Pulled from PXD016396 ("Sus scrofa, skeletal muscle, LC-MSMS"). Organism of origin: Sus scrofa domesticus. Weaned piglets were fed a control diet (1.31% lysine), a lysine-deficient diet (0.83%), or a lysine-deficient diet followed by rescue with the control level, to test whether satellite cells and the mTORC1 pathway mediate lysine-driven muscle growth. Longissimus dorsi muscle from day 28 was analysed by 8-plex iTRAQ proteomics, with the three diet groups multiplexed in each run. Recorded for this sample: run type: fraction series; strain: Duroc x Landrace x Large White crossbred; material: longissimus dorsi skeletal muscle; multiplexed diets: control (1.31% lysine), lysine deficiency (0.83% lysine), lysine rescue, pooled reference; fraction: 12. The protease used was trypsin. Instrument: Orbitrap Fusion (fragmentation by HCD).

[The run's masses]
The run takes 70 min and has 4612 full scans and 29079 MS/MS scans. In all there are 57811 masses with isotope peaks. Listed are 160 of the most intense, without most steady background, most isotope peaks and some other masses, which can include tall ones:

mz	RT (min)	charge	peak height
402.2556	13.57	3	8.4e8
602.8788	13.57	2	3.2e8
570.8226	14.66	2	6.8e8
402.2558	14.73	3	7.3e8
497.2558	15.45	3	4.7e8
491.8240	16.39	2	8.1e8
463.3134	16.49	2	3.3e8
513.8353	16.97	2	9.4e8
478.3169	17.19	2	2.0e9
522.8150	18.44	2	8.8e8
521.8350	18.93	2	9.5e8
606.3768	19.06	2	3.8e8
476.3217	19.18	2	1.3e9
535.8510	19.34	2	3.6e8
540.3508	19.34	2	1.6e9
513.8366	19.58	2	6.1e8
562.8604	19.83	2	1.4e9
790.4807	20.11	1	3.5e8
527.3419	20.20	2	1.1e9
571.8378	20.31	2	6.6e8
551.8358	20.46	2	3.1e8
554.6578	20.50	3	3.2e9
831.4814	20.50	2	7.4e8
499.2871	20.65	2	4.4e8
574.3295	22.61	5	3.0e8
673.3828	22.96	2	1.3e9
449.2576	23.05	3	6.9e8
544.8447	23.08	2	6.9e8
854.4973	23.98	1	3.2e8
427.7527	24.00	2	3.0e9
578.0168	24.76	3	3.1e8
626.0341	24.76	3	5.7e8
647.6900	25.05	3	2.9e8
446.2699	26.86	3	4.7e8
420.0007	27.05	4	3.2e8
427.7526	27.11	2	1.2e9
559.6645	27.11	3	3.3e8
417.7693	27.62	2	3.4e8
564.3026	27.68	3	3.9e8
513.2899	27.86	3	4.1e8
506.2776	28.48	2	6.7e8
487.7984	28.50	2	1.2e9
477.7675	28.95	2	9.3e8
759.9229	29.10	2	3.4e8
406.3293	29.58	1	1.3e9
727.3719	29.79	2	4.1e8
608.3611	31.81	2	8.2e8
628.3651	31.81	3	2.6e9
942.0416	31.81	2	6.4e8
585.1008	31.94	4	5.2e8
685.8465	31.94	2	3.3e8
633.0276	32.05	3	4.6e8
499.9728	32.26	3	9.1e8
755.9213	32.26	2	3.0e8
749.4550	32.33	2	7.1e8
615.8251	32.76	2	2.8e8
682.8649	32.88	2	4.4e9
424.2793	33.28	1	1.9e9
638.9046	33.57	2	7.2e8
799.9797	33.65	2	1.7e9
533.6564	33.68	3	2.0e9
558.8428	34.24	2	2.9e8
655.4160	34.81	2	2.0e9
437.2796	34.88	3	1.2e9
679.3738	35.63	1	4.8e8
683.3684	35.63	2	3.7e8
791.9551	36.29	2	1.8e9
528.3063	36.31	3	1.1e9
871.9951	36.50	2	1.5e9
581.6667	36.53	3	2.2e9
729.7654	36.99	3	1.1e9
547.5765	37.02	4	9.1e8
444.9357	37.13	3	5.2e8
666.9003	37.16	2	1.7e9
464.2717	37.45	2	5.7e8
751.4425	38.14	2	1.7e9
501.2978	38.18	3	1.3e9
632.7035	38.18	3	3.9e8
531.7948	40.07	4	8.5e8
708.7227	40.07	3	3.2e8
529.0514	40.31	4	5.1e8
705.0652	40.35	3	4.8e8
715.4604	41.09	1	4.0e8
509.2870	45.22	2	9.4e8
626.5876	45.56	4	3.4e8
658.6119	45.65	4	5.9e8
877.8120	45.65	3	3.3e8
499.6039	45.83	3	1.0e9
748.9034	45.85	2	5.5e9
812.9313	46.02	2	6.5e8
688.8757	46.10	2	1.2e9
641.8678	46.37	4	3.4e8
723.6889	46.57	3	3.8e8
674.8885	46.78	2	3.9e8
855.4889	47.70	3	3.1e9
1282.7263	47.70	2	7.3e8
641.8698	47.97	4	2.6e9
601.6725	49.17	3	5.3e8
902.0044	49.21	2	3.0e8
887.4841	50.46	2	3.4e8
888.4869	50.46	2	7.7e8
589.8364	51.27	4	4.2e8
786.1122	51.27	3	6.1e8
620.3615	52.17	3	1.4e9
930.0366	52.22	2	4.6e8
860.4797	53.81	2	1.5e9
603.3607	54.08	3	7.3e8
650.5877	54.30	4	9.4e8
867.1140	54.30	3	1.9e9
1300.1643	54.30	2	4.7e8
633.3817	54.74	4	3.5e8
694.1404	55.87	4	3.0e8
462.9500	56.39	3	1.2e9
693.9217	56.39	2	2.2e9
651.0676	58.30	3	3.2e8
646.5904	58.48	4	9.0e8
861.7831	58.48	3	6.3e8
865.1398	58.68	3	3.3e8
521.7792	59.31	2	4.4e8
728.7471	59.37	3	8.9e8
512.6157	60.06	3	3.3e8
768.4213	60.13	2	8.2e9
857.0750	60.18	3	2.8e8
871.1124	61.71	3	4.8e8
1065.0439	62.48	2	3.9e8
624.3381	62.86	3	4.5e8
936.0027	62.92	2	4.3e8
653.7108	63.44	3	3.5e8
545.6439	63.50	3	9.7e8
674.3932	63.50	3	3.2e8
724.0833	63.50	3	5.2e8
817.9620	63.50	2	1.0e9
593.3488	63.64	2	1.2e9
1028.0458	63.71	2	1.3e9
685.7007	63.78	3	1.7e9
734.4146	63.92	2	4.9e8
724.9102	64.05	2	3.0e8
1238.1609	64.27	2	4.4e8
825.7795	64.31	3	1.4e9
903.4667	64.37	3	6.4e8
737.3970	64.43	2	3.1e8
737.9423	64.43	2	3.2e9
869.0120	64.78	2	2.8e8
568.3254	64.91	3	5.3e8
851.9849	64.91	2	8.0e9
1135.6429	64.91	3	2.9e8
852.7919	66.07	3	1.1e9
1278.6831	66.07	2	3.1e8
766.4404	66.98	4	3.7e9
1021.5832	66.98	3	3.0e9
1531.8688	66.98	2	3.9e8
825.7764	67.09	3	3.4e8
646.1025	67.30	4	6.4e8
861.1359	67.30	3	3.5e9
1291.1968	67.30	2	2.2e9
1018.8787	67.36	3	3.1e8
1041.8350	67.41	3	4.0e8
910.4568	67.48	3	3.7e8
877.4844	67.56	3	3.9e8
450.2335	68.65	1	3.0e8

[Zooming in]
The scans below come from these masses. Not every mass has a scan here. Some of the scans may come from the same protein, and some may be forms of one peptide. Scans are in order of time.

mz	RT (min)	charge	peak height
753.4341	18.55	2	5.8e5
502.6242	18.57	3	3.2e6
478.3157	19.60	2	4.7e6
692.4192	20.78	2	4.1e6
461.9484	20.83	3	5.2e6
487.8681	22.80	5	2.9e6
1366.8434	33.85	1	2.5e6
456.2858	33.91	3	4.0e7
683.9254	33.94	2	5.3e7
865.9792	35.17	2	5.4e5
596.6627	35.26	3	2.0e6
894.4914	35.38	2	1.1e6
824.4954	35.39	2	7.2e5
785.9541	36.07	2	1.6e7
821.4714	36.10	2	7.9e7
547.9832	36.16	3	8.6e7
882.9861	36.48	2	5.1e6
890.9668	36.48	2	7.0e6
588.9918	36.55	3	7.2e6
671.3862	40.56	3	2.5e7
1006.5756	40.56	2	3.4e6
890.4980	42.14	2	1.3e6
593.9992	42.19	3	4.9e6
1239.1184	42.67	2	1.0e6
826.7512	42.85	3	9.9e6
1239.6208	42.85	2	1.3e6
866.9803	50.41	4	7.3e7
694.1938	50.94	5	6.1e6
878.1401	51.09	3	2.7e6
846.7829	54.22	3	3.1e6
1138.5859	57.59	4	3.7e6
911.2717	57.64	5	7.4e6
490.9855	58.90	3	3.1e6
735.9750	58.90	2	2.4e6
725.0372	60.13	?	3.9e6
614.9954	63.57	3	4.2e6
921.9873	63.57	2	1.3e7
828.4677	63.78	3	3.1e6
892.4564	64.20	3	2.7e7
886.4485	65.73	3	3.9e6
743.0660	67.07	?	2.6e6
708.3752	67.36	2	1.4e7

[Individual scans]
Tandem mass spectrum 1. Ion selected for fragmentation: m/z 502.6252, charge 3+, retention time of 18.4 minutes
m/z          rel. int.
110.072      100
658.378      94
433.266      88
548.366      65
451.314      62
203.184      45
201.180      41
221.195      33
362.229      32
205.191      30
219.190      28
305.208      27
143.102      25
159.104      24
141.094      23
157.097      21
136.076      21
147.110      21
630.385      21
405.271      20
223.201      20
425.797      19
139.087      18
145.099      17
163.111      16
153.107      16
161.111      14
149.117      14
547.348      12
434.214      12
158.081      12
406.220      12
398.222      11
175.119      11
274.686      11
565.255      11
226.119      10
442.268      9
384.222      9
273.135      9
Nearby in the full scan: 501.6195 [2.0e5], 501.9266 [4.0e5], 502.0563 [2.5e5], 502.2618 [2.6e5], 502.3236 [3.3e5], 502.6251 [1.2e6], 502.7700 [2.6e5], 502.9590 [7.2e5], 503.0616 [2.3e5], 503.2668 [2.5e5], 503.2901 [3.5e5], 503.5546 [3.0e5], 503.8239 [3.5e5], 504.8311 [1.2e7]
Peptide call: (+304.21)-GAPQHYPK(+304.21) (confidence 99%)
Matched peaks: 110.072 imm(H), 136.076 imm(Y), 226.119 internal-PQ, 274.686 y(2)(2+), 305.208 tag ion, 362.229 b(1), 398.222 b(5)(2+), 405.271 a(2), 433.266 b(2), 451.314 y(1), 548.366 y(2), 630.385 a(4), 658.378 b(4)

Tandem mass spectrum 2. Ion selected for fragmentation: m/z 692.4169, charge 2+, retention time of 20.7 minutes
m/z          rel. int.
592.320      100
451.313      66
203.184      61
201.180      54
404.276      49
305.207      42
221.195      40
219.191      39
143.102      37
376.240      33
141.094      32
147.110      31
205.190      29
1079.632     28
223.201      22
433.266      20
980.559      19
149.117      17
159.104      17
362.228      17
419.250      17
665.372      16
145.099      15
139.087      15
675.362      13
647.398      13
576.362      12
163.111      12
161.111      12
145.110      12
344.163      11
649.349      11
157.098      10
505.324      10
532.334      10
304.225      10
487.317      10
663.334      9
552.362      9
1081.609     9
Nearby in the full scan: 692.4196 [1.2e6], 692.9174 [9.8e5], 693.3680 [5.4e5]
Peptide call: (+304.21)-VTAAGQTK(+304.21) (confidence 99%)
Matched peaks: 305.207 tag ion, 404.276 b(1), 451.313 y(1), 487.317 b(2)-18, 505.324 b(2), 552.362 y(2), 576.362 b(3), 647.398 b(4), 980.559 y(7)

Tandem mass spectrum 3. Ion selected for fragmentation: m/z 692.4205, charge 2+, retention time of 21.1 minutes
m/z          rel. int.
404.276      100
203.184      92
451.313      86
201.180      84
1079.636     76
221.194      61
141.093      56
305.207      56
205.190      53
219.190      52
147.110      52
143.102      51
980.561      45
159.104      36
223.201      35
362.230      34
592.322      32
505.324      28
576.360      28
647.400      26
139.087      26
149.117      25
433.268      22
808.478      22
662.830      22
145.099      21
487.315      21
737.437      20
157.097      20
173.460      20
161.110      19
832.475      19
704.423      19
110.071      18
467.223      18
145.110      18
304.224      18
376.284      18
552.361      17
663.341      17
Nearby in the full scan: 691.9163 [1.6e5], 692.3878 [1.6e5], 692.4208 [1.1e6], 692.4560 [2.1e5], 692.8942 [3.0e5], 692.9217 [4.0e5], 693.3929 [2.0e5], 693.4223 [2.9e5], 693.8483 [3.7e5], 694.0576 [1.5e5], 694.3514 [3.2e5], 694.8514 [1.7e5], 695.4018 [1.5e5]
Same precursor as scan 2 and at about the same time. Shared peaks include that scan's b(1), b(2), b(3), b(4), y(1), y(2) and y(7).
Peptide call: (+304.21)-VTAAGQTK(+304.21) (confidence 99%)
Matched peaks: 376.284 a(1), 404.276 b(1), 451.313 y(1), 487.315 b(2)-18, 505.324 b(2), 552.361 y(2), 576.360 b(3), 647.400 b(4), 704.423 b(5), 737.437 y(4), 808.478 y(5), 832.475 b(6), 980.561 y(7)

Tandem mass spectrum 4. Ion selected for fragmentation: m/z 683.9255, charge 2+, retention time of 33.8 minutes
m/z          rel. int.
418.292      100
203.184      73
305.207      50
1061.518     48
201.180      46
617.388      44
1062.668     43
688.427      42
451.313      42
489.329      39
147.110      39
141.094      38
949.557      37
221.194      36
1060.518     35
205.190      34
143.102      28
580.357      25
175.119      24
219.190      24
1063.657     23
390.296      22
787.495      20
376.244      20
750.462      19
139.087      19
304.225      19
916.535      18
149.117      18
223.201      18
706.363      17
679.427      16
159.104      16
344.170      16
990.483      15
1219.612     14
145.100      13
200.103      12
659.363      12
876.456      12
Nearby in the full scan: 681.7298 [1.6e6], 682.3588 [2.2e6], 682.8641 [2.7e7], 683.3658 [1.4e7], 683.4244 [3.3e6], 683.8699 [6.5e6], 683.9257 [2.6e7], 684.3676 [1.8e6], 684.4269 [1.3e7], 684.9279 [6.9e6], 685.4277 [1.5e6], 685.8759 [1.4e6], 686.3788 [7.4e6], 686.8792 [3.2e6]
Peptide call: (+304.21)-IAQAVEK(+304.21) (confidence 99%)
Matched peaks: 390.296 a(1), 418.292 b(1), 451.313 y(1), 489.329 b(2), 580.357 y(2), 617.388 b(3), 679.427 y(3), 688.427 b(4), 750.462 y(4), 787.495 b(5), 916.535 b(6), 949.557 y(6)

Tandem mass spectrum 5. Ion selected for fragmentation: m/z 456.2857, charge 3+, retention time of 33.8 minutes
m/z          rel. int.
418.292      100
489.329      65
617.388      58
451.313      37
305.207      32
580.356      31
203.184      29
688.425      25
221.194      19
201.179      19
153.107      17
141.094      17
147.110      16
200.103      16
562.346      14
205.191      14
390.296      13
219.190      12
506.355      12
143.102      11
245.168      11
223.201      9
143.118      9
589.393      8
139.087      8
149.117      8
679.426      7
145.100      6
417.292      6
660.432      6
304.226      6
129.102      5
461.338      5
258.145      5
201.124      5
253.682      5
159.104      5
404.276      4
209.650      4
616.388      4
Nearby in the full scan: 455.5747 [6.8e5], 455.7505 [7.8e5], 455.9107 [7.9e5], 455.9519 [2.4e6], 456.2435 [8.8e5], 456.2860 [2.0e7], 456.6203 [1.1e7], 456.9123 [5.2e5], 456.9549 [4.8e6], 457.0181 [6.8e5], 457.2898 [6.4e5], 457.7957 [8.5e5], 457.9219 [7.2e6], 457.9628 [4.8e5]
Same neutral mass as scan 4, in a different charge state and at about the same time. Recurring here: scan 4's b(1), b(2), b(3), b(4), y(1), y(2) and y(3).
Peptide call: (+304.21)-IAQAVEK(+304.21) (confidence 99%)
Matched peaks: 200.103 internal-AQ, 390.296 a(1), 418.292 b(1), 451.313 y(1), 461.338 a(2), 489.329 b(2), 562.346 y(2)-18, 580.356 y(2), 589.393 a(3), 617.388 b(3), 660.432 a(4), 679.426 y(3), 688.425 b(4)

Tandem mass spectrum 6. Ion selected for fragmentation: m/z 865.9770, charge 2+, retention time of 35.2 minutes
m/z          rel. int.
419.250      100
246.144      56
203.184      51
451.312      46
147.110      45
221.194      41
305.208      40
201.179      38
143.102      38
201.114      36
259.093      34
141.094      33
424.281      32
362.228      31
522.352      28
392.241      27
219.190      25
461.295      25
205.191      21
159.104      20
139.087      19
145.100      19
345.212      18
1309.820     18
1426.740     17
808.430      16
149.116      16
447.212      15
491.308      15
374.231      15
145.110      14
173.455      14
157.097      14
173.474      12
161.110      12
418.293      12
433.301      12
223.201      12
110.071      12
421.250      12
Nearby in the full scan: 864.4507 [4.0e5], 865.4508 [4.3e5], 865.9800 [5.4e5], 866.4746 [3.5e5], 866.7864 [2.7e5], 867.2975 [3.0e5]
Peptide call: (+304.21)-SVTESIQAC(+57.02)K(+304.21) (confidence 20%); (+304.21)-SVTESLQAC(+57.02)K(+304.21) (confidence 20%)
Matched peaks (first sequence): 392.241 b(1), 451.312 y(1), 491.308 b(2), 808.430 b(5)

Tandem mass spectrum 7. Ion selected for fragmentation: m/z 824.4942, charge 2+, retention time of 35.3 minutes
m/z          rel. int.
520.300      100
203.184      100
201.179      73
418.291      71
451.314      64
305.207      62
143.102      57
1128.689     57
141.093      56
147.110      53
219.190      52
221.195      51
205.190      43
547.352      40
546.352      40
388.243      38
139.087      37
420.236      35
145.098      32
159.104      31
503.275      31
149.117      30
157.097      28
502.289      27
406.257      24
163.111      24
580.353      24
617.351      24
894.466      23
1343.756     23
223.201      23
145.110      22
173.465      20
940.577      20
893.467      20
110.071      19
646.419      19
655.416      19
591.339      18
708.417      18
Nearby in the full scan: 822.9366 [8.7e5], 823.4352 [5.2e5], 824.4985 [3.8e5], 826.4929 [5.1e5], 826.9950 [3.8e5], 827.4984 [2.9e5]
Peptide call: (+304.21)-TNPPLIQEK(+304.21) (confidence 99%)
Matched peaks: 406.257 b(1), 451.314 y(1), 502.289 b(2)-18, 503.275 b(2)-17, 520.300 b(2), 580.353 y(2), 617.351 b(3), 708.417 y(3), 940.577 b(6), 1128.689 y(7)

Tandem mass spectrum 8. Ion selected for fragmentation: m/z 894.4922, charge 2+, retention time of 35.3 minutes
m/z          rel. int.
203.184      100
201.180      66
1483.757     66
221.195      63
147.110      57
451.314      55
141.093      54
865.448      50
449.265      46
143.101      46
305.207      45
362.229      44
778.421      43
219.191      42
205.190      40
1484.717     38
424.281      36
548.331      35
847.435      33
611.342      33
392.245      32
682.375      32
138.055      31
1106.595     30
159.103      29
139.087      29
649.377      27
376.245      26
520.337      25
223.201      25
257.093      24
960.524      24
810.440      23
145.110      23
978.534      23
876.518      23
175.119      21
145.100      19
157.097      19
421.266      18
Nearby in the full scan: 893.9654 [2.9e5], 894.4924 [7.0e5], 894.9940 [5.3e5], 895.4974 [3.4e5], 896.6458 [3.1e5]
Peptide call: (+304.21)-GSVTESIQAC(+57.02)K(+304.21) (confidence 50%); (+304.21)-GSVTESLQAC(+57.02)K(+304.21) (confidence 50%)
Matched peaks (first sequence): 362.229 b(1), 421.266 a(2), 449.265 b(2), 451.314 y(1), 520.337 a(3), 548.331 b(3), 611.342 y(2), 649.377 b(4), 682.375 y(3), 778.421 b(5), 810.440 y(4), 847.435 b(6)-18, 865.448 b(6), 960.524 b(7)-18, 978.534 b(7), 1106.595 b(8)

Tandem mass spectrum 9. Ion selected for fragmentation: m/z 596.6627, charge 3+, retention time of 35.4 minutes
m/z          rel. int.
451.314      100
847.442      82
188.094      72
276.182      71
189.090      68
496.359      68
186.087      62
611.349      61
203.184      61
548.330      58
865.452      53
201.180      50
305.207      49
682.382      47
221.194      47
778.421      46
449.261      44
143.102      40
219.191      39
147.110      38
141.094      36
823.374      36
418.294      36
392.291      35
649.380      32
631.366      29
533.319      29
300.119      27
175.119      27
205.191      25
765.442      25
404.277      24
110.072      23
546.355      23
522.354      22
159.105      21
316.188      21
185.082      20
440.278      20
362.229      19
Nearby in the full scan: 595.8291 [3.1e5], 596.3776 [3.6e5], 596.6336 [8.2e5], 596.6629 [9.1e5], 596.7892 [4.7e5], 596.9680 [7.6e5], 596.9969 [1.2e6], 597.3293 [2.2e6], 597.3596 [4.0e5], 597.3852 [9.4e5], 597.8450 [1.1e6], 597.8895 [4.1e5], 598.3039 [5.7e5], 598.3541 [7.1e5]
Peptide call: (+304.21)-GSVTESIQAC(+57.02)K(+304.21) (confidence 50%); (+304.21)-GSVTESLQAC(+57.02)K(+304.21) (confidence 50%)
Matched peaks (first sequence): 362.229 b(1), 449.261 b(2), 451.314 y(1), 548.330 b(3), 611.349 y(2), 631.366 b(4)-18, 649.380 b(4), 682.382 y(3), 778.421 b(5), 847.442 b(6)-18, 865.452 b(6)

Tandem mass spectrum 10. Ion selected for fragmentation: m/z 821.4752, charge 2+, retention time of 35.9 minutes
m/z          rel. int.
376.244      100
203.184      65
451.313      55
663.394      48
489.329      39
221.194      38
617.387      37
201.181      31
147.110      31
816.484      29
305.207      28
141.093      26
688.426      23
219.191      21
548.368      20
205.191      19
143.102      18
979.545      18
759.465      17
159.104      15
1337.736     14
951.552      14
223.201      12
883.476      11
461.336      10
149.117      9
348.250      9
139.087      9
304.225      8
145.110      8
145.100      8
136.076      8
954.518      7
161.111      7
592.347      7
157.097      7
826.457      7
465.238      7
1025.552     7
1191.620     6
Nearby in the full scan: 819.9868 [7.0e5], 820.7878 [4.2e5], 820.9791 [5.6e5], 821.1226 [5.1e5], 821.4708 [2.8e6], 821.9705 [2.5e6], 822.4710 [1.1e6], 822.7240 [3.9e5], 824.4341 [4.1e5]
Peptide call: (+304.21)-AIQAAGYPDK(+304.21) (confidence 99%)
Matched peaks: 136.076 imm(Y), 348.250 a(1), 376.244 b(1), 451.313 y(1), 461.336 a(2), 489.329 b(2), 617.387 b(3), 663.394 y(3), 688.426 b(4), 759.465 b(5), 816.484 b(6), 826.457 y(4), 883.476 y(5), 951.552 a(7), 954.518 y(6), 979.545 b(7), 1025.552 y(7), 1191.620 b(9)

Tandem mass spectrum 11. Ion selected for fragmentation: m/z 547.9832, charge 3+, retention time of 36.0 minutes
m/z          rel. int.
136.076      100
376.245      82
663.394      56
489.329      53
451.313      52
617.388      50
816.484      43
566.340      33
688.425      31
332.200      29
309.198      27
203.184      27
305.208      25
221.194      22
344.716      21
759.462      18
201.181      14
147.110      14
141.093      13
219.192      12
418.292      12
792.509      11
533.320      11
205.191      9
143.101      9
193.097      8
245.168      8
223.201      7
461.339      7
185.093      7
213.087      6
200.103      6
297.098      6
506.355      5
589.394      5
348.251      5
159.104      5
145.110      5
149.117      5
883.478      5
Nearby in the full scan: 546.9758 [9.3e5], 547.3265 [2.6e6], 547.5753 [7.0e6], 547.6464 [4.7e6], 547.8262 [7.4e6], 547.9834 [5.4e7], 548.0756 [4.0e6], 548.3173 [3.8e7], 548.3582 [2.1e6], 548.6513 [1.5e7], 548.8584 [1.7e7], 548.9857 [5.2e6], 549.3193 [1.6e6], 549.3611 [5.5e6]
Same neutral mass as scan 10, at another charge and at about the same time. Recurring here: that scan's b(2), b(3), b(4), b(5), b(6), y(1), y(3) and y(5).
Peptide call: (+304.21)-AIQAAGYPDK(+304.21) (confidence 99%)
Matched peaks: 136.076 imm(Y), 185.093 internal-PD-28, 200.103 internal-QA, 213.087 internal-PD, 332.200 y(3)(2+), 348.251 a(1), 376.245 b(1), 451.313 y(1), 461.339 a(2), 489.329 b(2), 566.340 y(2), 589.394 a(3), 617.388 b(3), 663.394 y(3), 688.425 b(4), 759.462 b(5), 816.484 b(6), 883.478 y(5)

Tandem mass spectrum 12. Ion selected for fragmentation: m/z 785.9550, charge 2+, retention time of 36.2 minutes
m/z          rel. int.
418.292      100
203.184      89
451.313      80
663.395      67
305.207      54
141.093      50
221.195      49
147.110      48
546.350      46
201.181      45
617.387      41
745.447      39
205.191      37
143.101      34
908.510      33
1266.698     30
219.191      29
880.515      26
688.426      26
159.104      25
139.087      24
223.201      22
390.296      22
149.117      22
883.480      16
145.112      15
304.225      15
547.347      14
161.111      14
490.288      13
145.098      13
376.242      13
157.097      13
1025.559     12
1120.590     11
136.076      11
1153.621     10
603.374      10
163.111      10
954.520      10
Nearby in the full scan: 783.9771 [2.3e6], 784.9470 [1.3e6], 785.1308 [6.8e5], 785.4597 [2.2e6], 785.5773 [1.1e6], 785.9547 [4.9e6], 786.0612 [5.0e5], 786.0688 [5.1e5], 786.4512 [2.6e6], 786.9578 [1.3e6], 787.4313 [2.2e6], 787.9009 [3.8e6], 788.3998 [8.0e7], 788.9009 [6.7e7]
Relative to scan 11, the neutral mass is about 71.03 Da lighter. The peaks in common include that scan's y(1), y(3) and y(5). Moved by the same mass: scan 11's b(2) to 418.292 (b(1) here), b(3) to 546.350 (b(2) here), b(4) to 617.387 (b(3) here), b(5) to 688.426 (b(4) here), b(6) to 745.447 (b(5) here).
Peptide call: (+304.21)-IQAAGYPDK(+304.21) (confidence 99%)
Matched peaks: 136.076 imm(Y), 390.296 a(1), 418.292 b(1), 451.313 y(1), 546.350 b(2), 617.387 b(3), 663.395 y(3), 688.426 b(4), 745.447 b(5), 880.515 a(6), 883.480 y(5), 908.510 b(6), 954.520 y(6), 1025.559 y(7), 1120.590 b(8), 1153.621 y(8)

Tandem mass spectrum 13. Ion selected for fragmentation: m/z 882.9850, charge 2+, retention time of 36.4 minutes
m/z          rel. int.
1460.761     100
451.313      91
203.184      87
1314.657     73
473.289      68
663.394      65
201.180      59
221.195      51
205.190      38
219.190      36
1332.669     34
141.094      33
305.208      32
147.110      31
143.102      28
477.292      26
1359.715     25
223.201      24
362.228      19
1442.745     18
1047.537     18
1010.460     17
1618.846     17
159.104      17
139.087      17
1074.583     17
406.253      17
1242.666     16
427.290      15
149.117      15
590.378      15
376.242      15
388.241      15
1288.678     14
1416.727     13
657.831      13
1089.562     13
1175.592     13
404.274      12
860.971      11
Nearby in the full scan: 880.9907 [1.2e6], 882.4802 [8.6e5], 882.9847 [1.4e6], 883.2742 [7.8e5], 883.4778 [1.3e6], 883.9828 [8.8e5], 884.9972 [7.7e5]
Peptide call: (+304.21)-TAIQAAGYPDK(+304.21) and a sodium ion in place of a proton (+21.982 Da), position not fixed by the fragments (confidence 90%)
Matched peaks: 406.253 b(1), 451.313 y(1), 477.292 b(2), 590.378 b(3), 1047.537 y(7), 1175.592 y(8), 1288.678 y(9), 1314.657 b(10), 1359.715 y(10)

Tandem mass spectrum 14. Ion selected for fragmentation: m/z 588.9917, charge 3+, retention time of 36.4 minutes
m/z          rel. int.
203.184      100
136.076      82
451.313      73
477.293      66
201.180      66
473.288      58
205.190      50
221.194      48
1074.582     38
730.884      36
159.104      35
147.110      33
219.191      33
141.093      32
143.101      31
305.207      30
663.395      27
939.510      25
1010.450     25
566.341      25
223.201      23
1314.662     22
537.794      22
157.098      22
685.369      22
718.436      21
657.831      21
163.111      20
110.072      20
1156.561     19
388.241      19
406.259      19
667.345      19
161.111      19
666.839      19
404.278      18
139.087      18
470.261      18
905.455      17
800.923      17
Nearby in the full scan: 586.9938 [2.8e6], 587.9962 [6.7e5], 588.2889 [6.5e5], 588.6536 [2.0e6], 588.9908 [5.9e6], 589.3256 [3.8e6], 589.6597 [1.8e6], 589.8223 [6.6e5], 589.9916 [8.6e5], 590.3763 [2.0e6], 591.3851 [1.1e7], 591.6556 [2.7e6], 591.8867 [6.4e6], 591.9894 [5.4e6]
Peptide call: unknown

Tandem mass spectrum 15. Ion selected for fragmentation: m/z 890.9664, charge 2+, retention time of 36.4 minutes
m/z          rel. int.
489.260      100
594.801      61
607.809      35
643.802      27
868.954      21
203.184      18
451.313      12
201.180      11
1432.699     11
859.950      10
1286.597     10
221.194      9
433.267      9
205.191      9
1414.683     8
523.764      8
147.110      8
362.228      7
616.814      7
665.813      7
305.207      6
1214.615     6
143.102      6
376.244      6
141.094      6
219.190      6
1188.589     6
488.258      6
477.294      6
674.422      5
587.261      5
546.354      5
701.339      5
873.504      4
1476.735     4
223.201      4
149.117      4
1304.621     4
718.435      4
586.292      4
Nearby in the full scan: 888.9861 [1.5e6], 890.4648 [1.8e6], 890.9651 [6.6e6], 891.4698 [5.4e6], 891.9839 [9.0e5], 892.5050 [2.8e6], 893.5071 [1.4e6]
Peptide call: (+304.21)-TAIQAAGYPDK(+304.21), carrying a calcium ion in place of two protons (+37.947 Da) at an undetermined site (confidence 40%)
Matched peaks: 451.313 y(1), 477.294 b(2), 587.261 y(2)-17, 701.339 y(3), 718.435 b(4)

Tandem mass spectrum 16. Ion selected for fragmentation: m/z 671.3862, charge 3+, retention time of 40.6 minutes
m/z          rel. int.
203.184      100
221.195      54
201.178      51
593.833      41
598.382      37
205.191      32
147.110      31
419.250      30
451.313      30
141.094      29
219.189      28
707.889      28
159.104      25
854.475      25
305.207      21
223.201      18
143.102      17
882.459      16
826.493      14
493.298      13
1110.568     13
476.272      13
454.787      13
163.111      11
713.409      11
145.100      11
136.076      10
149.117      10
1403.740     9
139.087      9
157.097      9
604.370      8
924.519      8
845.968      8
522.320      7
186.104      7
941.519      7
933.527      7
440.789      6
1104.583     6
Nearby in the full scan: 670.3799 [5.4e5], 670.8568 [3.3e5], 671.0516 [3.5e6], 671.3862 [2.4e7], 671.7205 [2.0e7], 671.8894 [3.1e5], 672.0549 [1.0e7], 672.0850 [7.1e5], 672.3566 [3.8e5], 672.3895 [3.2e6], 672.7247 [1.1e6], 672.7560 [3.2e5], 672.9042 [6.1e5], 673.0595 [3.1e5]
Peptide call: (+304.21)-NGK(+304.21)YDLDFK(+304.21) (confidence 99%)
Matched peaks: 136.076 imm(Y), 419.250 b(1), 451.313 y(1), 454.787 b(3)(2+), 476.272 b(2), 593.833 b(5)(2+), 598.382 y(2), 707.889 b(7)(2+), 713.409 y(3), 826.493 y(4), 941.519 y(5), 1104.583 y(6)

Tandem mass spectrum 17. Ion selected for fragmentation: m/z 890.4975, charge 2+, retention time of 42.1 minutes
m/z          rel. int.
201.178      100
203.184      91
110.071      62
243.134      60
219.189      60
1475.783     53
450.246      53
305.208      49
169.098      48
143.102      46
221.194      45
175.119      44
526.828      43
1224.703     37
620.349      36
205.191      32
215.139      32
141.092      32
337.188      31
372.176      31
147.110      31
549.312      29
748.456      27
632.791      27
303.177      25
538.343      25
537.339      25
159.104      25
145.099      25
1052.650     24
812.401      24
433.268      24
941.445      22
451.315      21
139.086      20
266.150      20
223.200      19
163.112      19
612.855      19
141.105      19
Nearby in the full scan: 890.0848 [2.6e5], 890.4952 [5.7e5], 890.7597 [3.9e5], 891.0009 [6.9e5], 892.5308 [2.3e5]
Peptide call: IEEALGDK(+304.21)AVFAGR (confidence 99%)
Matched peaks: 175.119 y(1), 215.139 a(2), 243.134 b(2), 303.177 y(3), 372.176 b(3), 450.246 y(4), 526.828 y(7)(2+), 549.312 y(5), 612.855 y(9)(2+), 620.349 y(6), 1052.650 y(7), 1224.703 y(9)

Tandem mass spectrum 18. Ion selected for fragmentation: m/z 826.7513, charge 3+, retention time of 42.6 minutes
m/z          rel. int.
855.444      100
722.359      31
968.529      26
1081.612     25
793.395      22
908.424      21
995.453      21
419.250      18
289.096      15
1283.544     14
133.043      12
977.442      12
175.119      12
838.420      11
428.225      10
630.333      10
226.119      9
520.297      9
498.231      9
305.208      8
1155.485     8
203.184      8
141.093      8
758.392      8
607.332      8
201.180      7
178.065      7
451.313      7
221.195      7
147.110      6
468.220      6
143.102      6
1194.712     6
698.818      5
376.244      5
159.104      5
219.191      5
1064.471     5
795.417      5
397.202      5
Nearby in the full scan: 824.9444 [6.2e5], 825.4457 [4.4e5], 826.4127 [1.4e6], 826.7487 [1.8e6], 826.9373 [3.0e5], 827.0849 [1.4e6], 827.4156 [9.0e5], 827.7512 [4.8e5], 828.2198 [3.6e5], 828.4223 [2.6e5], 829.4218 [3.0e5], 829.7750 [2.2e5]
Peptide call: (+304.21)-NTSDAN(+0.98)SC(+57.02)QIIIPQNQVNR as its M+1 isotope (confidence 90%)
Matched peaks: 133.043 imm(C(cam)), 175.119 y(1), 226.119 internal-PQ, 289.096 internal-C(+57.02)Q, 419.250 b(1), 428.225 y(7)(2+), 468.220 internal-PQNQ, 520.297 b(2), 607.332 b(3), 630.333 y(5), 722.359 b(4), 758.392 y(6), 793.395 b(5), 838.420 y(7)-17, 855.444 y(7), 908.424 b(6), 968.529 y(8), 977.442 b(7)-18, 995.453 b(7), 1081.612 y(9), 1155.485 b(8), 1194.712 y(10), 1283.544 b(9)

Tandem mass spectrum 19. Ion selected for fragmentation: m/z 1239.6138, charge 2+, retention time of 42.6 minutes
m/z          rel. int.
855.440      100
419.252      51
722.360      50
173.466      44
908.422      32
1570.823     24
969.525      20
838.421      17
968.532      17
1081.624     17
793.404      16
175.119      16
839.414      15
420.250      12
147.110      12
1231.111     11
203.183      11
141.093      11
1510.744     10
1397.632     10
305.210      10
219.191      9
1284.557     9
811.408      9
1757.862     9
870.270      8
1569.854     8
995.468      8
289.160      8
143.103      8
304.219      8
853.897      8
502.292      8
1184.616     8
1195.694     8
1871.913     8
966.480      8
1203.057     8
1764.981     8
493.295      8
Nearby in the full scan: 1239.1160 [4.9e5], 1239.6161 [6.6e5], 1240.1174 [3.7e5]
Peptide call: (+304.21)-NTSDAN(+0.98)SC(+57.02)QIIIPQNQVNR as its M+1 isotope (confidence 90%)
Matched peaks: 175.119 y(1), 289.160 y(2), 305.210 tag ion, 419.252 b(1), 502.292 b(2)-18, 722.360 b(4), 793.404 b(5), 838.421 y(7)-17, 855.440 y(7), 908.422 b(6), 968.532 y(8), 995.468 b(7), 1081.624 y(9)

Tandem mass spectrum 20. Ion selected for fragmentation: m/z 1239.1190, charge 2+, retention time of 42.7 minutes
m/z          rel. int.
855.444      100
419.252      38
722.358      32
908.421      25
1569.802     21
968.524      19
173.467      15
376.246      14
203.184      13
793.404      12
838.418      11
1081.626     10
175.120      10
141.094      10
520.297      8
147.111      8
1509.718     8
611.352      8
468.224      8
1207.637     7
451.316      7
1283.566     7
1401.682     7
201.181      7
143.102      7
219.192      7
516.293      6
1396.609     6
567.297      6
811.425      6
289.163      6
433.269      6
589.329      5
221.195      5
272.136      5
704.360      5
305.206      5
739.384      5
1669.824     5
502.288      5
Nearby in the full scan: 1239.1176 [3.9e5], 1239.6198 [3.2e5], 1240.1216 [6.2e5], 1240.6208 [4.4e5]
Peptide call: (+304.21)-NTSDAN(+0.98)SC(+57.02)QIIIPQNQVNR (confidence 99%)
Matched peaks: 175.120 y(1), 272.136 y(2)-17, 289.163 y(2), 419.252 b(1), 468.224 internal-PQNQ, 502.288 b(2)-18, 516.293 y(4), 520.297 b(2), 589.329 b(3)-18, 704.360 b(4)-18, 722.358 b(4), 793.404 b(5), 838.418 y(7)-17, 855.444 y(7), 908.421 b(6), 968.524 y(8), 1081.626 y(9), 1283.566 b(9), 1396.609 b(10), 1509.718 b(11), 1569.802 y(13)

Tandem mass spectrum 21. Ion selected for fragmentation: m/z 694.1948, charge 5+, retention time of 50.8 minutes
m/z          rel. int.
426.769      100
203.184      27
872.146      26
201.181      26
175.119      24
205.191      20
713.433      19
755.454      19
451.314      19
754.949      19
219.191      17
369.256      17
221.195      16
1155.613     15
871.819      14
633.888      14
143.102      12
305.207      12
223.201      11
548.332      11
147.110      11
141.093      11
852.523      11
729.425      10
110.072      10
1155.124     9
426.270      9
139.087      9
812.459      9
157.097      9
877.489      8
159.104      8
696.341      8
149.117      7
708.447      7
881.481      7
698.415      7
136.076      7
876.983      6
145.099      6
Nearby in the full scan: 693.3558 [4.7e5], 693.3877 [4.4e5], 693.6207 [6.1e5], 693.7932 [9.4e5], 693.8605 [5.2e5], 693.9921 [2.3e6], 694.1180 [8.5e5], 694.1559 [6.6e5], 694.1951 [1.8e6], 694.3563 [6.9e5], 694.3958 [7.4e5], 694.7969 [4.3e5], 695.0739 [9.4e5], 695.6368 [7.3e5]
Peptide call: (+304.21)-K(+304.21)DPSEDK(+304.21)EDIEGNLLRPTGVALR as its M+2 isotope (confidence 90%)
Matched peaks: 175.119 y(1), 369.256 b(1)(2+), 426.270 y(8)-18(2+), 426.769 b(2)(2+), 633.888 y(12)(2+), 698.415 y(13)(2+), 713.433 y(7), 754.949 y(14)(2+), 755.454 y(14)(2+) M+1, 812.459 y(15)(2+), 871.819 y(21)(3+), 872.146 y(21)(3+) M+1, 876.983 y(16)(2+), 877.489 y(16)(2+) M+1

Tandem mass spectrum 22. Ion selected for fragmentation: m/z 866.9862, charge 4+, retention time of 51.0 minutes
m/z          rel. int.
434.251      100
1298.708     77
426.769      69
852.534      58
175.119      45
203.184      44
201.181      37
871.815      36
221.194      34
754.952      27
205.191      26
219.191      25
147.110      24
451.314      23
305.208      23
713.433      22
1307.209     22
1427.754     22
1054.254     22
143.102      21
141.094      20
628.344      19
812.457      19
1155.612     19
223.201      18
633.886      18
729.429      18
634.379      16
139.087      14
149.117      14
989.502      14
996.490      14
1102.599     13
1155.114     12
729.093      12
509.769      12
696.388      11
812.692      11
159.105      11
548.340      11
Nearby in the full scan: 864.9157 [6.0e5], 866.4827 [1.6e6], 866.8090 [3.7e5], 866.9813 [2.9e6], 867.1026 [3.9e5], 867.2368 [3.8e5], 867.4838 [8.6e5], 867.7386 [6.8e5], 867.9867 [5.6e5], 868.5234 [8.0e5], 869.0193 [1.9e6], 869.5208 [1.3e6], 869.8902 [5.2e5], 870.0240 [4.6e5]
Peptide call: (+304.21)-K(+304.21)DPSEDK(+304.21)EDIEGNLLRPTGVALR (confidence 90%)
Matched peaks: 175.119 y(1), 426.769 b(2)(2+), 633.886 y(12)(2+), 713.433 y(7), 729.093 y(17)(3+), 729.429 y(17)(3+) M+1, 754.952 y(14)(2+), 812.457 y(15)(2+), 852.534 b(2), 871.815 y(21)(3+), 1298.708 b(15)(2+), 1307.209 y(21)(2+)

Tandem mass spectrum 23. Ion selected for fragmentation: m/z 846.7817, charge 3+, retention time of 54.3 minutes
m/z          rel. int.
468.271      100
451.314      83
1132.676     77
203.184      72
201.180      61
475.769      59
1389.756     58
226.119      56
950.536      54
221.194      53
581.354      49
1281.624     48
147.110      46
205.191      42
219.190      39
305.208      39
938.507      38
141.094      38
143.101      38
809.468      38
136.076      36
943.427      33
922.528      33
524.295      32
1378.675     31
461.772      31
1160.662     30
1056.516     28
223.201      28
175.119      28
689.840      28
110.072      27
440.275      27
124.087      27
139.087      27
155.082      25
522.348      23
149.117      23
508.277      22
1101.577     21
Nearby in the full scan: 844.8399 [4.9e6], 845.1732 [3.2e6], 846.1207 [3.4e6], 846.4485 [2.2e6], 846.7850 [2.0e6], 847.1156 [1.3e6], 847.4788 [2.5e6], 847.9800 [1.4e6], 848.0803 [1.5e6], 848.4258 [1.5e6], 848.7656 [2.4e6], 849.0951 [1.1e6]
Peptide call: (+304.21)-RPATGYPLPPQIFNESQYR (confidence 90%)
Matched peaks: 136.076 imm(Y), 175.119 y(1), 475.769 b(6)(2+), 524.295 b(7)(2+), 689.840 y(11)(2+), 943.427 y(7), 950.536 b(6), 1056.516 y(8), 1132.676 a(8), 1160.662 b(8), 1281.624 y(10), 1378.675 y(11)

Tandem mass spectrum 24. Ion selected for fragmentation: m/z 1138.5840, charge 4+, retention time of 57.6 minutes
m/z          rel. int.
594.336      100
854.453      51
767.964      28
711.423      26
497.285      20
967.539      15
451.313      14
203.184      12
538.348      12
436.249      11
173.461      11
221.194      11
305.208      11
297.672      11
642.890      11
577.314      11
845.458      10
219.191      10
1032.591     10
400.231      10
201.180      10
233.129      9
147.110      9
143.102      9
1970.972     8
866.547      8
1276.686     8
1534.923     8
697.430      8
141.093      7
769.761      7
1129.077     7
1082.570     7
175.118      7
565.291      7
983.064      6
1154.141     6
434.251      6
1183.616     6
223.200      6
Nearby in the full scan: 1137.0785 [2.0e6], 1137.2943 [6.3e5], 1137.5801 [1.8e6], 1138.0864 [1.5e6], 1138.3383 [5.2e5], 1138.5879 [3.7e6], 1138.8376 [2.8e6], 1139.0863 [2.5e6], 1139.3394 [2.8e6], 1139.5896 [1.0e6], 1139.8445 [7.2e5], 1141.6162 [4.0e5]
Peptide call: (+304.21)-EK(+304.21)PAIHHIPGFEVQDTSGILEESEDTDLPYPPPQR as its M+1 isotope (confidence 99%)
Matched peaks: 175.118 y(1), 297.672 y(5)(2+), 400.231 y(3), 434.251 b(1), 497.285 y(4), 577.314 y(5)-17, 594.336 y(5), 642.890 b(6)(2+), 711.423 b(7)(2+), 767.964 b(8)(2+), 769.761 b(15)(3+), 854.453 y(7), 866.547 b(2), 967.539 y(8), 983.064 b(12)(2+), 1032.591 b(13)(2+), 1082.570 y(9), 1154.141 b(15)(2+), 1183.616 y(10), 1276.686 b(18)(2+), 1534.923 b(8)

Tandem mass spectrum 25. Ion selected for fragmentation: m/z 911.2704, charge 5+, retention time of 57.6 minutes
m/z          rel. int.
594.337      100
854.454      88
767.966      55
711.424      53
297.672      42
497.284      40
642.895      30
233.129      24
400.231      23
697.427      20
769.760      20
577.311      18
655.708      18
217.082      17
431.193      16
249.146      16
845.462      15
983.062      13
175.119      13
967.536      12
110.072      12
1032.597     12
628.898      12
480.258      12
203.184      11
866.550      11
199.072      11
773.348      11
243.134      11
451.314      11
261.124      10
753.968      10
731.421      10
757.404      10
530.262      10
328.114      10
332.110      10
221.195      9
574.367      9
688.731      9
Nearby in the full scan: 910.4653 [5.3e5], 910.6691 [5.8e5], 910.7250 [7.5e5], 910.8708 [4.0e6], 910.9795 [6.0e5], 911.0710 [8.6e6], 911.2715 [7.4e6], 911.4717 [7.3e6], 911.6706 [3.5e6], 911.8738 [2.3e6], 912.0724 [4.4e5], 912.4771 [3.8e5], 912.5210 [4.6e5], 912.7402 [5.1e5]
Peptide call: (+304.21)-EK(+304.21)PAIHHIPGFEVQDTSGILEESEDTDLPYPPPQR as its M+2 isotope (confidence 85%)
Matched peaks: 110.072 imm(H), 175.119 y(1), 199.072 internal-DT-18, 217.082 internal-DT, 233.129 internal-PY-28, 243.134 internal-LE, 249.146 y(4)(2+), 261.124 internal-PY, 297.672 y(5)(2+), 332.110 internal-SED, 400.231 y(3), 431.193 internal-PGFE, 480.258 y(4)-17, 497.284 y(4), 530.262 internal-PGFEV, 574.367 b(5)(2+), 577.311 y(5)-17, 594.337 y(5), 642.895 b(6)(2+), 655.708 b(12)(3+), 688.731 b(13)(3+), 711.424 b(7)(2+), 731.421 b(14)(3+), 757.404 y(6), 767.966 b(8)(2+), 769.760 b(15)(3+), 854.454 y(7), 866.550 b(2), 967.536 y(8), 983.062 b(12)(2+), 1032.597 b(13)(2+)

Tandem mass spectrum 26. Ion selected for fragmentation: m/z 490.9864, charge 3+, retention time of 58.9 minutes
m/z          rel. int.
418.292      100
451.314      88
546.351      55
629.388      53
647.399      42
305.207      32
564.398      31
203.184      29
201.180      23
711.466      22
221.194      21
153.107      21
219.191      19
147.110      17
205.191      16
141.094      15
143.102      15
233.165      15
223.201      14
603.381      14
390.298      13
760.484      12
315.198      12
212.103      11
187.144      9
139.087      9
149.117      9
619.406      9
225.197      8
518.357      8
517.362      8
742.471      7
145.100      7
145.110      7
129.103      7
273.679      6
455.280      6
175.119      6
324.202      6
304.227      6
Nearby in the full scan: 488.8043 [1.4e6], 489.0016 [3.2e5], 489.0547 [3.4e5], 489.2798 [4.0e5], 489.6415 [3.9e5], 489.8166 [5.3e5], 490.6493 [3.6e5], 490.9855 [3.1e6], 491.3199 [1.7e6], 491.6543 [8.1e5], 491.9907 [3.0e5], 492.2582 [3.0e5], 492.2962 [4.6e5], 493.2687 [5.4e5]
Peptide call: (+304.21)-LQTIFLK(+304.21) (confidence 99%)
Matched peaks: 390.298 a(1), 418.292 b(1), 451.314 y(1), 518.357 a(2), 546.351 b(2), 564.398 y(2), 619.406 a(3), 629.388 b(3)-18, 647.399 b(3), 711.466 y(3), 742.471 b(4)-18, 760.484 b(4)

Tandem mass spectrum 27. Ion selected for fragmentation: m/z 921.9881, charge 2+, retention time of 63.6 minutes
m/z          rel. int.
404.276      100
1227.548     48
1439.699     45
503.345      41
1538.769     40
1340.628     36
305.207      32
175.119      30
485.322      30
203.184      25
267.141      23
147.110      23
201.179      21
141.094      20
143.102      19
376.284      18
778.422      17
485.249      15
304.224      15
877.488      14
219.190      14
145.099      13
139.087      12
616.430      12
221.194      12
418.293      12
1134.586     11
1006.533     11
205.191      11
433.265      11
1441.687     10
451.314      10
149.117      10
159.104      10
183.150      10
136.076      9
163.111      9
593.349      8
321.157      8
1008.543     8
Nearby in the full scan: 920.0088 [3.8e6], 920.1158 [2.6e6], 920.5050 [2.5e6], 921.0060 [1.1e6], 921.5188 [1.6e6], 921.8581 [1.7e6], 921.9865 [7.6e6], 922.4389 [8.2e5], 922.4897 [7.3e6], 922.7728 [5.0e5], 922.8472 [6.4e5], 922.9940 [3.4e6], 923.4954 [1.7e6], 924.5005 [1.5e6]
Peptide call: (+304.21)-VVIGMD(-18.01)VAASEFYR (confidence 15%); (+304.21)-VVIGMDVAASE(-18.01)FYR (confidence 15%); (+304.21)-VVIGMDVAAS(-18.01)EFYR (confidence 5%)
Matched peaks (first sequence): 136.076 imm(Y), 175.119 y(1), 321.157 y(2)-17, 376.284 a(1), 404.276 b(1), 485.249 y(3), 503.345 b(2), 616.430 b(3), 1227.548 y(11), 1340.628 y(12), 1439.699 y(13)

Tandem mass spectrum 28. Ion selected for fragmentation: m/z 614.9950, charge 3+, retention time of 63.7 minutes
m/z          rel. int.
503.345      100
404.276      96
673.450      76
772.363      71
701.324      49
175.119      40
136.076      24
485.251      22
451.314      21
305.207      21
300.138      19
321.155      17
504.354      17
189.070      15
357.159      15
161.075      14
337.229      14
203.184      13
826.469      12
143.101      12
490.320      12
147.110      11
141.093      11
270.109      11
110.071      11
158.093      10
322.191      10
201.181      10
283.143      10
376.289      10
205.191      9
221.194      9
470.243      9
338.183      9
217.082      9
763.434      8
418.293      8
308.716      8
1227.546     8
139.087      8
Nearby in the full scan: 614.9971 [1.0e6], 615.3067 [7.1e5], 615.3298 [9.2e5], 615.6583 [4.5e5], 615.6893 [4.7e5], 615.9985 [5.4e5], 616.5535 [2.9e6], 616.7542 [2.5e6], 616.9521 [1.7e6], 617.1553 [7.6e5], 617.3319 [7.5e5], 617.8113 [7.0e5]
Peptide call: (+304.21)-VVIGMD(-18.01)VAASEFYR (confidence 85%)
Matched peaks: 136.076 imm(Y), 158.093 y(1)-17, 161.075 internal-GM-28, 175.119 y(1), 189.070 internal-GM, 217.082 internal-SE, 321.155 y(2)-17, 338.183 y(2), 376.289 a(1), 404.276 b(1), 485.251 y(3), 503.345 b(2), 673.450 b(4), 701.324 y(5), 772.363 y(6), 1227.546 y(11)

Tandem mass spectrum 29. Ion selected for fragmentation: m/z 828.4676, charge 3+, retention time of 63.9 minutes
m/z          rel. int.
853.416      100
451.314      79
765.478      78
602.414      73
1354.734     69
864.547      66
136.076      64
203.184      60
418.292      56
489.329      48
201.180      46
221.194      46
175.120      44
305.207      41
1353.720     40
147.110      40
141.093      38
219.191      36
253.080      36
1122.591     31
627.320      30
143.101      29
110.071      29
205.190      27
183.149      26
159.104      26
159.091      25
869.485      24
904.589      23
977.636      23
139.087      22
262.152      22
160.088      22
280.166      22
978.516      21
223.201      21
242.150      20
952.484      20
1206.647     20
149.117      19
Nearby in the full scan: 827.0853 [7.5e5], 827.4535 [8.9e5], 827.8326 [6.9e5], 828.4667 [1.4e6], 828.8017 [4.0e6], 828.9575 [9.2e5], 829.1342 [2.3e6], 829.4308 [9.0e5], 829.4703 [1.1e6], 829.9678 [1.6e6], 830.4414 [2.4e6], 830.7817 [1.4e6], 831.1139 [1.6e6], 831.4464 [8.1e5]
Peptide call: (+304.21)-LALYVLQQQGLVPEHVESR (confidence 99%)
Matched peaks: 110.071 imm(H), 136.076 imm(Y), 175.120 y(1), 242.150 internal-LQ, 262.152 y(2), 418.292 b(1), 489.329 b(2), 602.414 b(3), 627.320 y(5), 765.478 b(4), 853.416 y(7), 864.547 b(5), 952.484 y(8), 977.636 b(6), 1122.591 y(10)

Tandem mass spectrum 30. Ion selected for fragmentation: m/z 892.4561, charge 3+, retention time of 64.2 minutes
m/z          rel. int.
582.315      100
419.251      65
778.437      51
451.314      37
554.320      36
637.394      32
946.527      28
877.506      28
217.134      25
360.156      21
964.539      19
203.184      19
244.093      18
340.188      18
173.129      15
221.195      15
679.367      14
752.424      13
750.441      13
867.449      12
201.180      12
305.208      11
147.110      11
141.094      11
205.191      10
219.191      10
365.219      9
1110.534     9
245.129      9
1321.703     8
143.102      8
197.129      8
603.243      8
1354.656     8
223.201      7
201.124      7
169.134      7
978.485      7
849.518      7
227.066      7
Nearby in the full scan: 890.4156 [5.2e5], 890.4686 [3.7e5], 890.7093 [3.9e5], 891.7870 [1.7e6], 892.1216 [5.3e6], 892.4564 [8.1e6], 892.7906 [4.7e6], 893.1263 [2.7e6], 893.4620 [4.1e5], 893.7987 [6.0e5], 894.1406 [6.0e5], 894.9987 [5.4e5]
Peptide call: (+304.21)-NYPVVSIEDPFDQDDWK(+304.21) (confidence 99%)
Matched peaks: 169.134 internal-PV-28, 173.129 internal-SI-28, 197.129 internal-PV, 201.124 internal-SI, 217.134 internal-PF-28, 244.093 internal-DQ, 245.129 internal-PF, 360.156 internal-DPF, 419.251 b(1), 451.314 y(1), 554.320 a(2), 582.315 b(2), 603.243 internal-PFDQD, 637.394 y(2), 679.367 b(3), 750.441 a(4), 752.424 y(3), 778.437 b(4), 867.449 y(4), 877.506 b(5), 946.527 b(6)-18, 964.539 b(6), 978.485 y(5)-17, 1110.534 y(6), 1321.703 b(9), 1354.656 y(8)

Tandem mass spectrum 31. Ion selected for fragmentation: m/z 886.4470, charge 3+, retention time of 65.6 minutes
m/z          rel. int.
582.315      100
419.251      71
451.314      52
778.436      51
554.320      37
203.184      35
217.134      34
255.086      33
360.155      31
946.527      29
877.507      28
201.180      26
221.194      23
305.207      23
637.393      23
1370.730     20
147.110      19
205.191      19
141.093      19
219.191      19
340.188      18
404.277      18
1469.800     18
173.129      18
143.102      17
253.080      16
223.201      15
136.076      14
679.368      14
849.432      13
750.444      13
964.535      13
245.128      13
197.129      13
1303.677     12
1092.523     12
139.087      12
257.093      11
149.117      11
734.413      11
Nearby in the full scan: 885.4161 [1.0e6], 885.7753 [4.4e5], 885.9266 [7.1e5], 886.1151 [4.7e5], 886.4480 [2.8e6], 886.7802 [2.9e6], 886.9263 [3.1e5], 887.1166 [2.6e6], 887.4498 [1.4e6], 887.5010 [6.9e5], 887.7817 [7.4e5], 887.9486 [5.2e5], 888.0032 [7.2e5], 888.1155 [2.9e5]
Against scan 30, this peptide measures about 18.03 Da lighter. The peaks in common include that scan's b(1), b(2), b(3), b(4), b(5), b(6), y(1) and y(2). Shifted by that mass: scan 30's y(3) to 734.413, y(4) to 849.432, y(6) to 1092.523.
Peptide call: (+304.21)-NYPVVSIEDPFDQDD(-18.01)WK(+304.21) (confidence 80%); (+304.21)-NYPVVSIEDPFDQD(-18.01)DWK(+304.21) (confidence 5%)
Matched peaks (first sequence): 136.076 imm(Y), 197.129 internal-PV, 217.134 internal-PF-28, 245.128 internal-PF, 360.155 internal-DPF, 419.251 b(1), 451.314 y(1), 554.320 a(2), 582.315 b(2), 637.393 y(2), 679.368 b(3), 734.413 y(3), 750.444 a(4), 778.436 b(4), 849.432 y(4), 877.507 b(5), 946.527 b(6)-18, 964.535 b(6), 1092.523 y(6), 1303.677 b(9)-18

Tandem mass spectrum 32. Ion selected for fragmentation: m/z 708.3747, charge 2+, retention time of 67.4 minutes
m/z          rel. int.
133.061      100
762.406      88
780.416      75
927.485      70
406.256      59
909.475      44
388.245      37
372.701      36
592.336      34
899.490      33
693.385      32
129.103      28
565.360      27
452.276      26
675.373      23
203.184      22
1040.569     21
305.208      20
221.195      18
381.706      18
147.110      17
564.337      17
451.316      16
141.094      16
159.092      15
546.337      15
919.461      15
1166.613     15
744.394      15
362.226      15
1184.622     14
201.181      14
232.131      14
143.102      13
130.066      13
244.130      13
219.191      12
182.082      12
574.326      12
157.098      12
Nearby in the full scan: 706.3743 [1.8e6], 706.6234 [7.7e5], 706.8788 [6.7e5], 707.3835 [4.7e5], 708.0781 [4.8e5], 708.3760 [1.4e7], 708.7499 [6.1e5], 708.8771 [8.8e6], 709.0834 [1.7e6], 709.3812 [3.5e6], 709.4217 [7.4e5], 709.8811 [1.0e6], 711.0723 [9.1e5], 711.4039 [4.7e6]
Peptide call: (+304.21)-TWTSFLSGVN (confidence 99%)
Matched peaks: 129.103 internal-GV-28, 133.061 y(1), 157.098 internal-GV, 159.092 imm(W), 232.131 y(2), 244.130 internal-SGV, 406.256 b(1), 564.337 a(2), 574.326 b(2)-18, 592.336 b(2), 675.373 b(3)-18, 693.385 b(3), 762.406 b(4)-18, 780.416 b(4), 899.490 a(5), 909.475 b(5)-18, 927.485 b(5), 1040.569 b(6), 1166.613 b(8)-18, 1184.622 b(8)

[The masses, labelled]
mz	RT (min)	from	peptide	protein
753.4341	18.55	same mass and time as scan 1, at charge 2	(+304.21)-GAPQHYPK(+304.21)	EIF4G2
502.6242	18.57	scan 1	(+304.21)-GAPQHYPK(+304.21)	EIF4G2
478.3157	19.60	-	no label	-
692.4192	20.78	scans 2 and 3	(+304.21)-VTAAGQTK(+304.21)	Dysferlin (A0A8D0WS70)
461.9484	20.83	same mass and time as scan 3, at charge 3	(+304.21)-VTAAGQTK(+304.21)	Dysferlin (A0A8D0WS70)
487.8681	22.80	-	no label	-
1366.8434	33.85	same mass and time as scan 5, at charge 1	(+304.21)-IAQAVEK(+304.21)	ENO3
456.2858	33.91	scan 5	(+304.21)-IAQAVEK(+304.21)	ENO3
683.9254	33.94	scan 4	(+304.21)-IAQAVEK(+304.21)	ENO3
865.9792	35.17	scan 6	(+304.21)-SVTESIQAC(+57.02)K(+304.21) (only a guess)	ENO3, if the peptide is right
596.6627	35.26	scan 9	(+304.21)-GSVTESIQAC(+57.02)K(+304.21) (I or L uncertain)	ENO3
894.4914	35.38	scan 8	(+304.21)-GSVTESIQAC(+57.02)K(+304.21) (I or L uncertain)	ENO3
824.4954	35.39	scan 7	(+304.21)-TNPPLIQEK(+304.21)	EIF4G2
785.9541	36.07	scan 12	(+304.21)-IQAAGYPDK(+304.21)	ENO3
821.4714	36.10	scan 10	(+304.21)-AIQAAGYPDK(+304.21)	ENO3
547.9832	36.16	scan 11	(+304.21)-AIQAAGYPDK(+304.21)	ENO3
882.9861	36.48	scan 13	(+304.21)-TAIQAAGYPDK(+304.21) + a sodium ion in place of a proton (+21.982 Da) (site open)	ENO3
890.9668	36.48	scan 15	(+304.21)-TAIQAAGYPDK(+304.21) and a calcium ion in place of two protons (+37.947 Da), position not fixed by the fragments (only a guess)	ENO3, if the peptide is right
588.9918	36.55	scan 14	no label	-
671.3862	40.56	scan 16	(+304.21)-NGK(+304.21)YDLDFK(+304.21)	ENO3
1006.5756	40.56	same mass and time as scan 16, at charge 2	(+304.21)-NGK(+304.21)YDLDFK(+304.21)	ENO3
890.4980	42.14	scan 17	IEEALGDK(+304.21)AVFAGR	ENO3
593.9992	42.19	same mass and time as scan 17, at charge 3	IEEALGDK(+304.21)AVFAGR	ENO3
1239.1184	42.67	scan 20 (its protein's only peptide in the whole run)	(+304.21)-NTSDAN(+0.98)SC(+57.02)QIIIPQNQVNR	Rab GDP dissociation inhibitor (A0A4X1T7D4) (rests on one peptide)
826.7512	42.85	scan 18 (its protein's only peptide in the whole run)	(+304.21)-NTSDAN(+0.98)SC(+57.02)QIIIPQNQVNR as its M+1 isotope	Rab GDP dissociation inhibitor (A0A4X1T7D4) (rests on one peptide)
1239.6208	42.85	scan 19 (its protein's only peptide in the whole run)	(+304.21)-NTSDAN(+0.98)SC(+57.02)QIIIPQNQVNR as its M+1 isotope	Rab GDP dissociation inhibitor (A0A4X1T7D4) (rests on one peptide)
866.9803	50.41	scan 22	(+304.21)-K(+304.21)DPSEDK(+304.21)EDIEGNLLRPTGVALR	Dysferlin (A0A8D0WS70)
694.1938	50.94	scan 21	(+304.21)-K(+304.21)DPSEDK(+304.21)EDIEGNLLRPTGVALR as its M+2 isotope	Dysferlin (A0A8D0WS70)
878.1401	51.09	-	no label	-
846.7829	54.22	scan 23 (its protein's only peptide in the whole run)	(+304.21)-RPATGYPLPPQIFNESQYR	SH3 domain-binding glutamic acid-rich-like protein 1 (A0A8D1KWS4) (rests on one peptide)
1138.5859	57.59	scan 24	(+304.21)-EK(+304.21)PAIHHIPGFEVQDTSGILEESEDTDLPYPPPQR as its M+1 isotope	Dysferlin (A0A8D0WS70)
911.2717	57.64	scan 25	(+304.21)-EK(+304.21)PAIHHIPGFEVQDTSGILEESEDTDLPYPPPQR as its M+2 isotope	Dysferlin (A0A8D0WS70)
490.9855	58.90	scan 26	(+304.21)-LQTIFLK(+304.21)	Dysferlin (A0A8D0WS70)
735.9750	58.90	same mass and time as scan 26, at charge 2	(+304.21)-LQTIFLK(+304.21)	Dysferlin (A0A8D0WS70)
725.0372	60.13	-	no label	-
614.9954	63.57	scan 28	(+304.21)-VVIGMD(-18.01)VAASEFYR	ENO3
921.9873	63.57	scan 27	(+304.21)-VVIGMD(-18.01)VAASEFYR (only a guess)	ENO3, if the peptide is right
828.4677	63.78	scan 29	(+304.21)-LALYVLQQQGLVPEHVESR	Dysferlin (A0A8D0WS70)
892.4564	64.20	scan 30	(+304.21)-NYPVVSIEDPFDQDDWK(+304.21)	ENO3
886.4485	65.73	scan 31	(+304.21)-NYPVVSIEDPFDQDD(-18.01)WK(+304.21) (site uncertain)	ENO3
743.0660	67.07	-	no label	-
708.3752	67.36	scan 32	(+304.21)-TWTSFLSGVN	ENO3

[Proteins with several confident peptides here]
- Scans 1 and 7: 2 peptides of Eukaryotic translation initiation factor 4 gamma 2 (EIF4G2, A0A8D1ZNP1). These scans cover residues 66-73 and 563-571 of its 949 residues.
- Scans 2, 3, 21, 22, 24, 25, 26 and 29: 5 peptides of Dysferlin (A0A8D0WS70). These scans cover residues 277-284, 389-411, 865-871, 1314-1348 and 1805-1823 of its 2123 residues.
- Scans 4, 5, 8, 9, 10, 11, 12, 13, 16, 17, 28, 30, 31 and 32: 10 peptides of Beta-enolase (ENO3, Q1KYT0). These scans cover residues 229-262, 286-312, 328-334, 348-358 and 413-426 of its 434 residues. Scans 6, 15 and 27 may belong here too.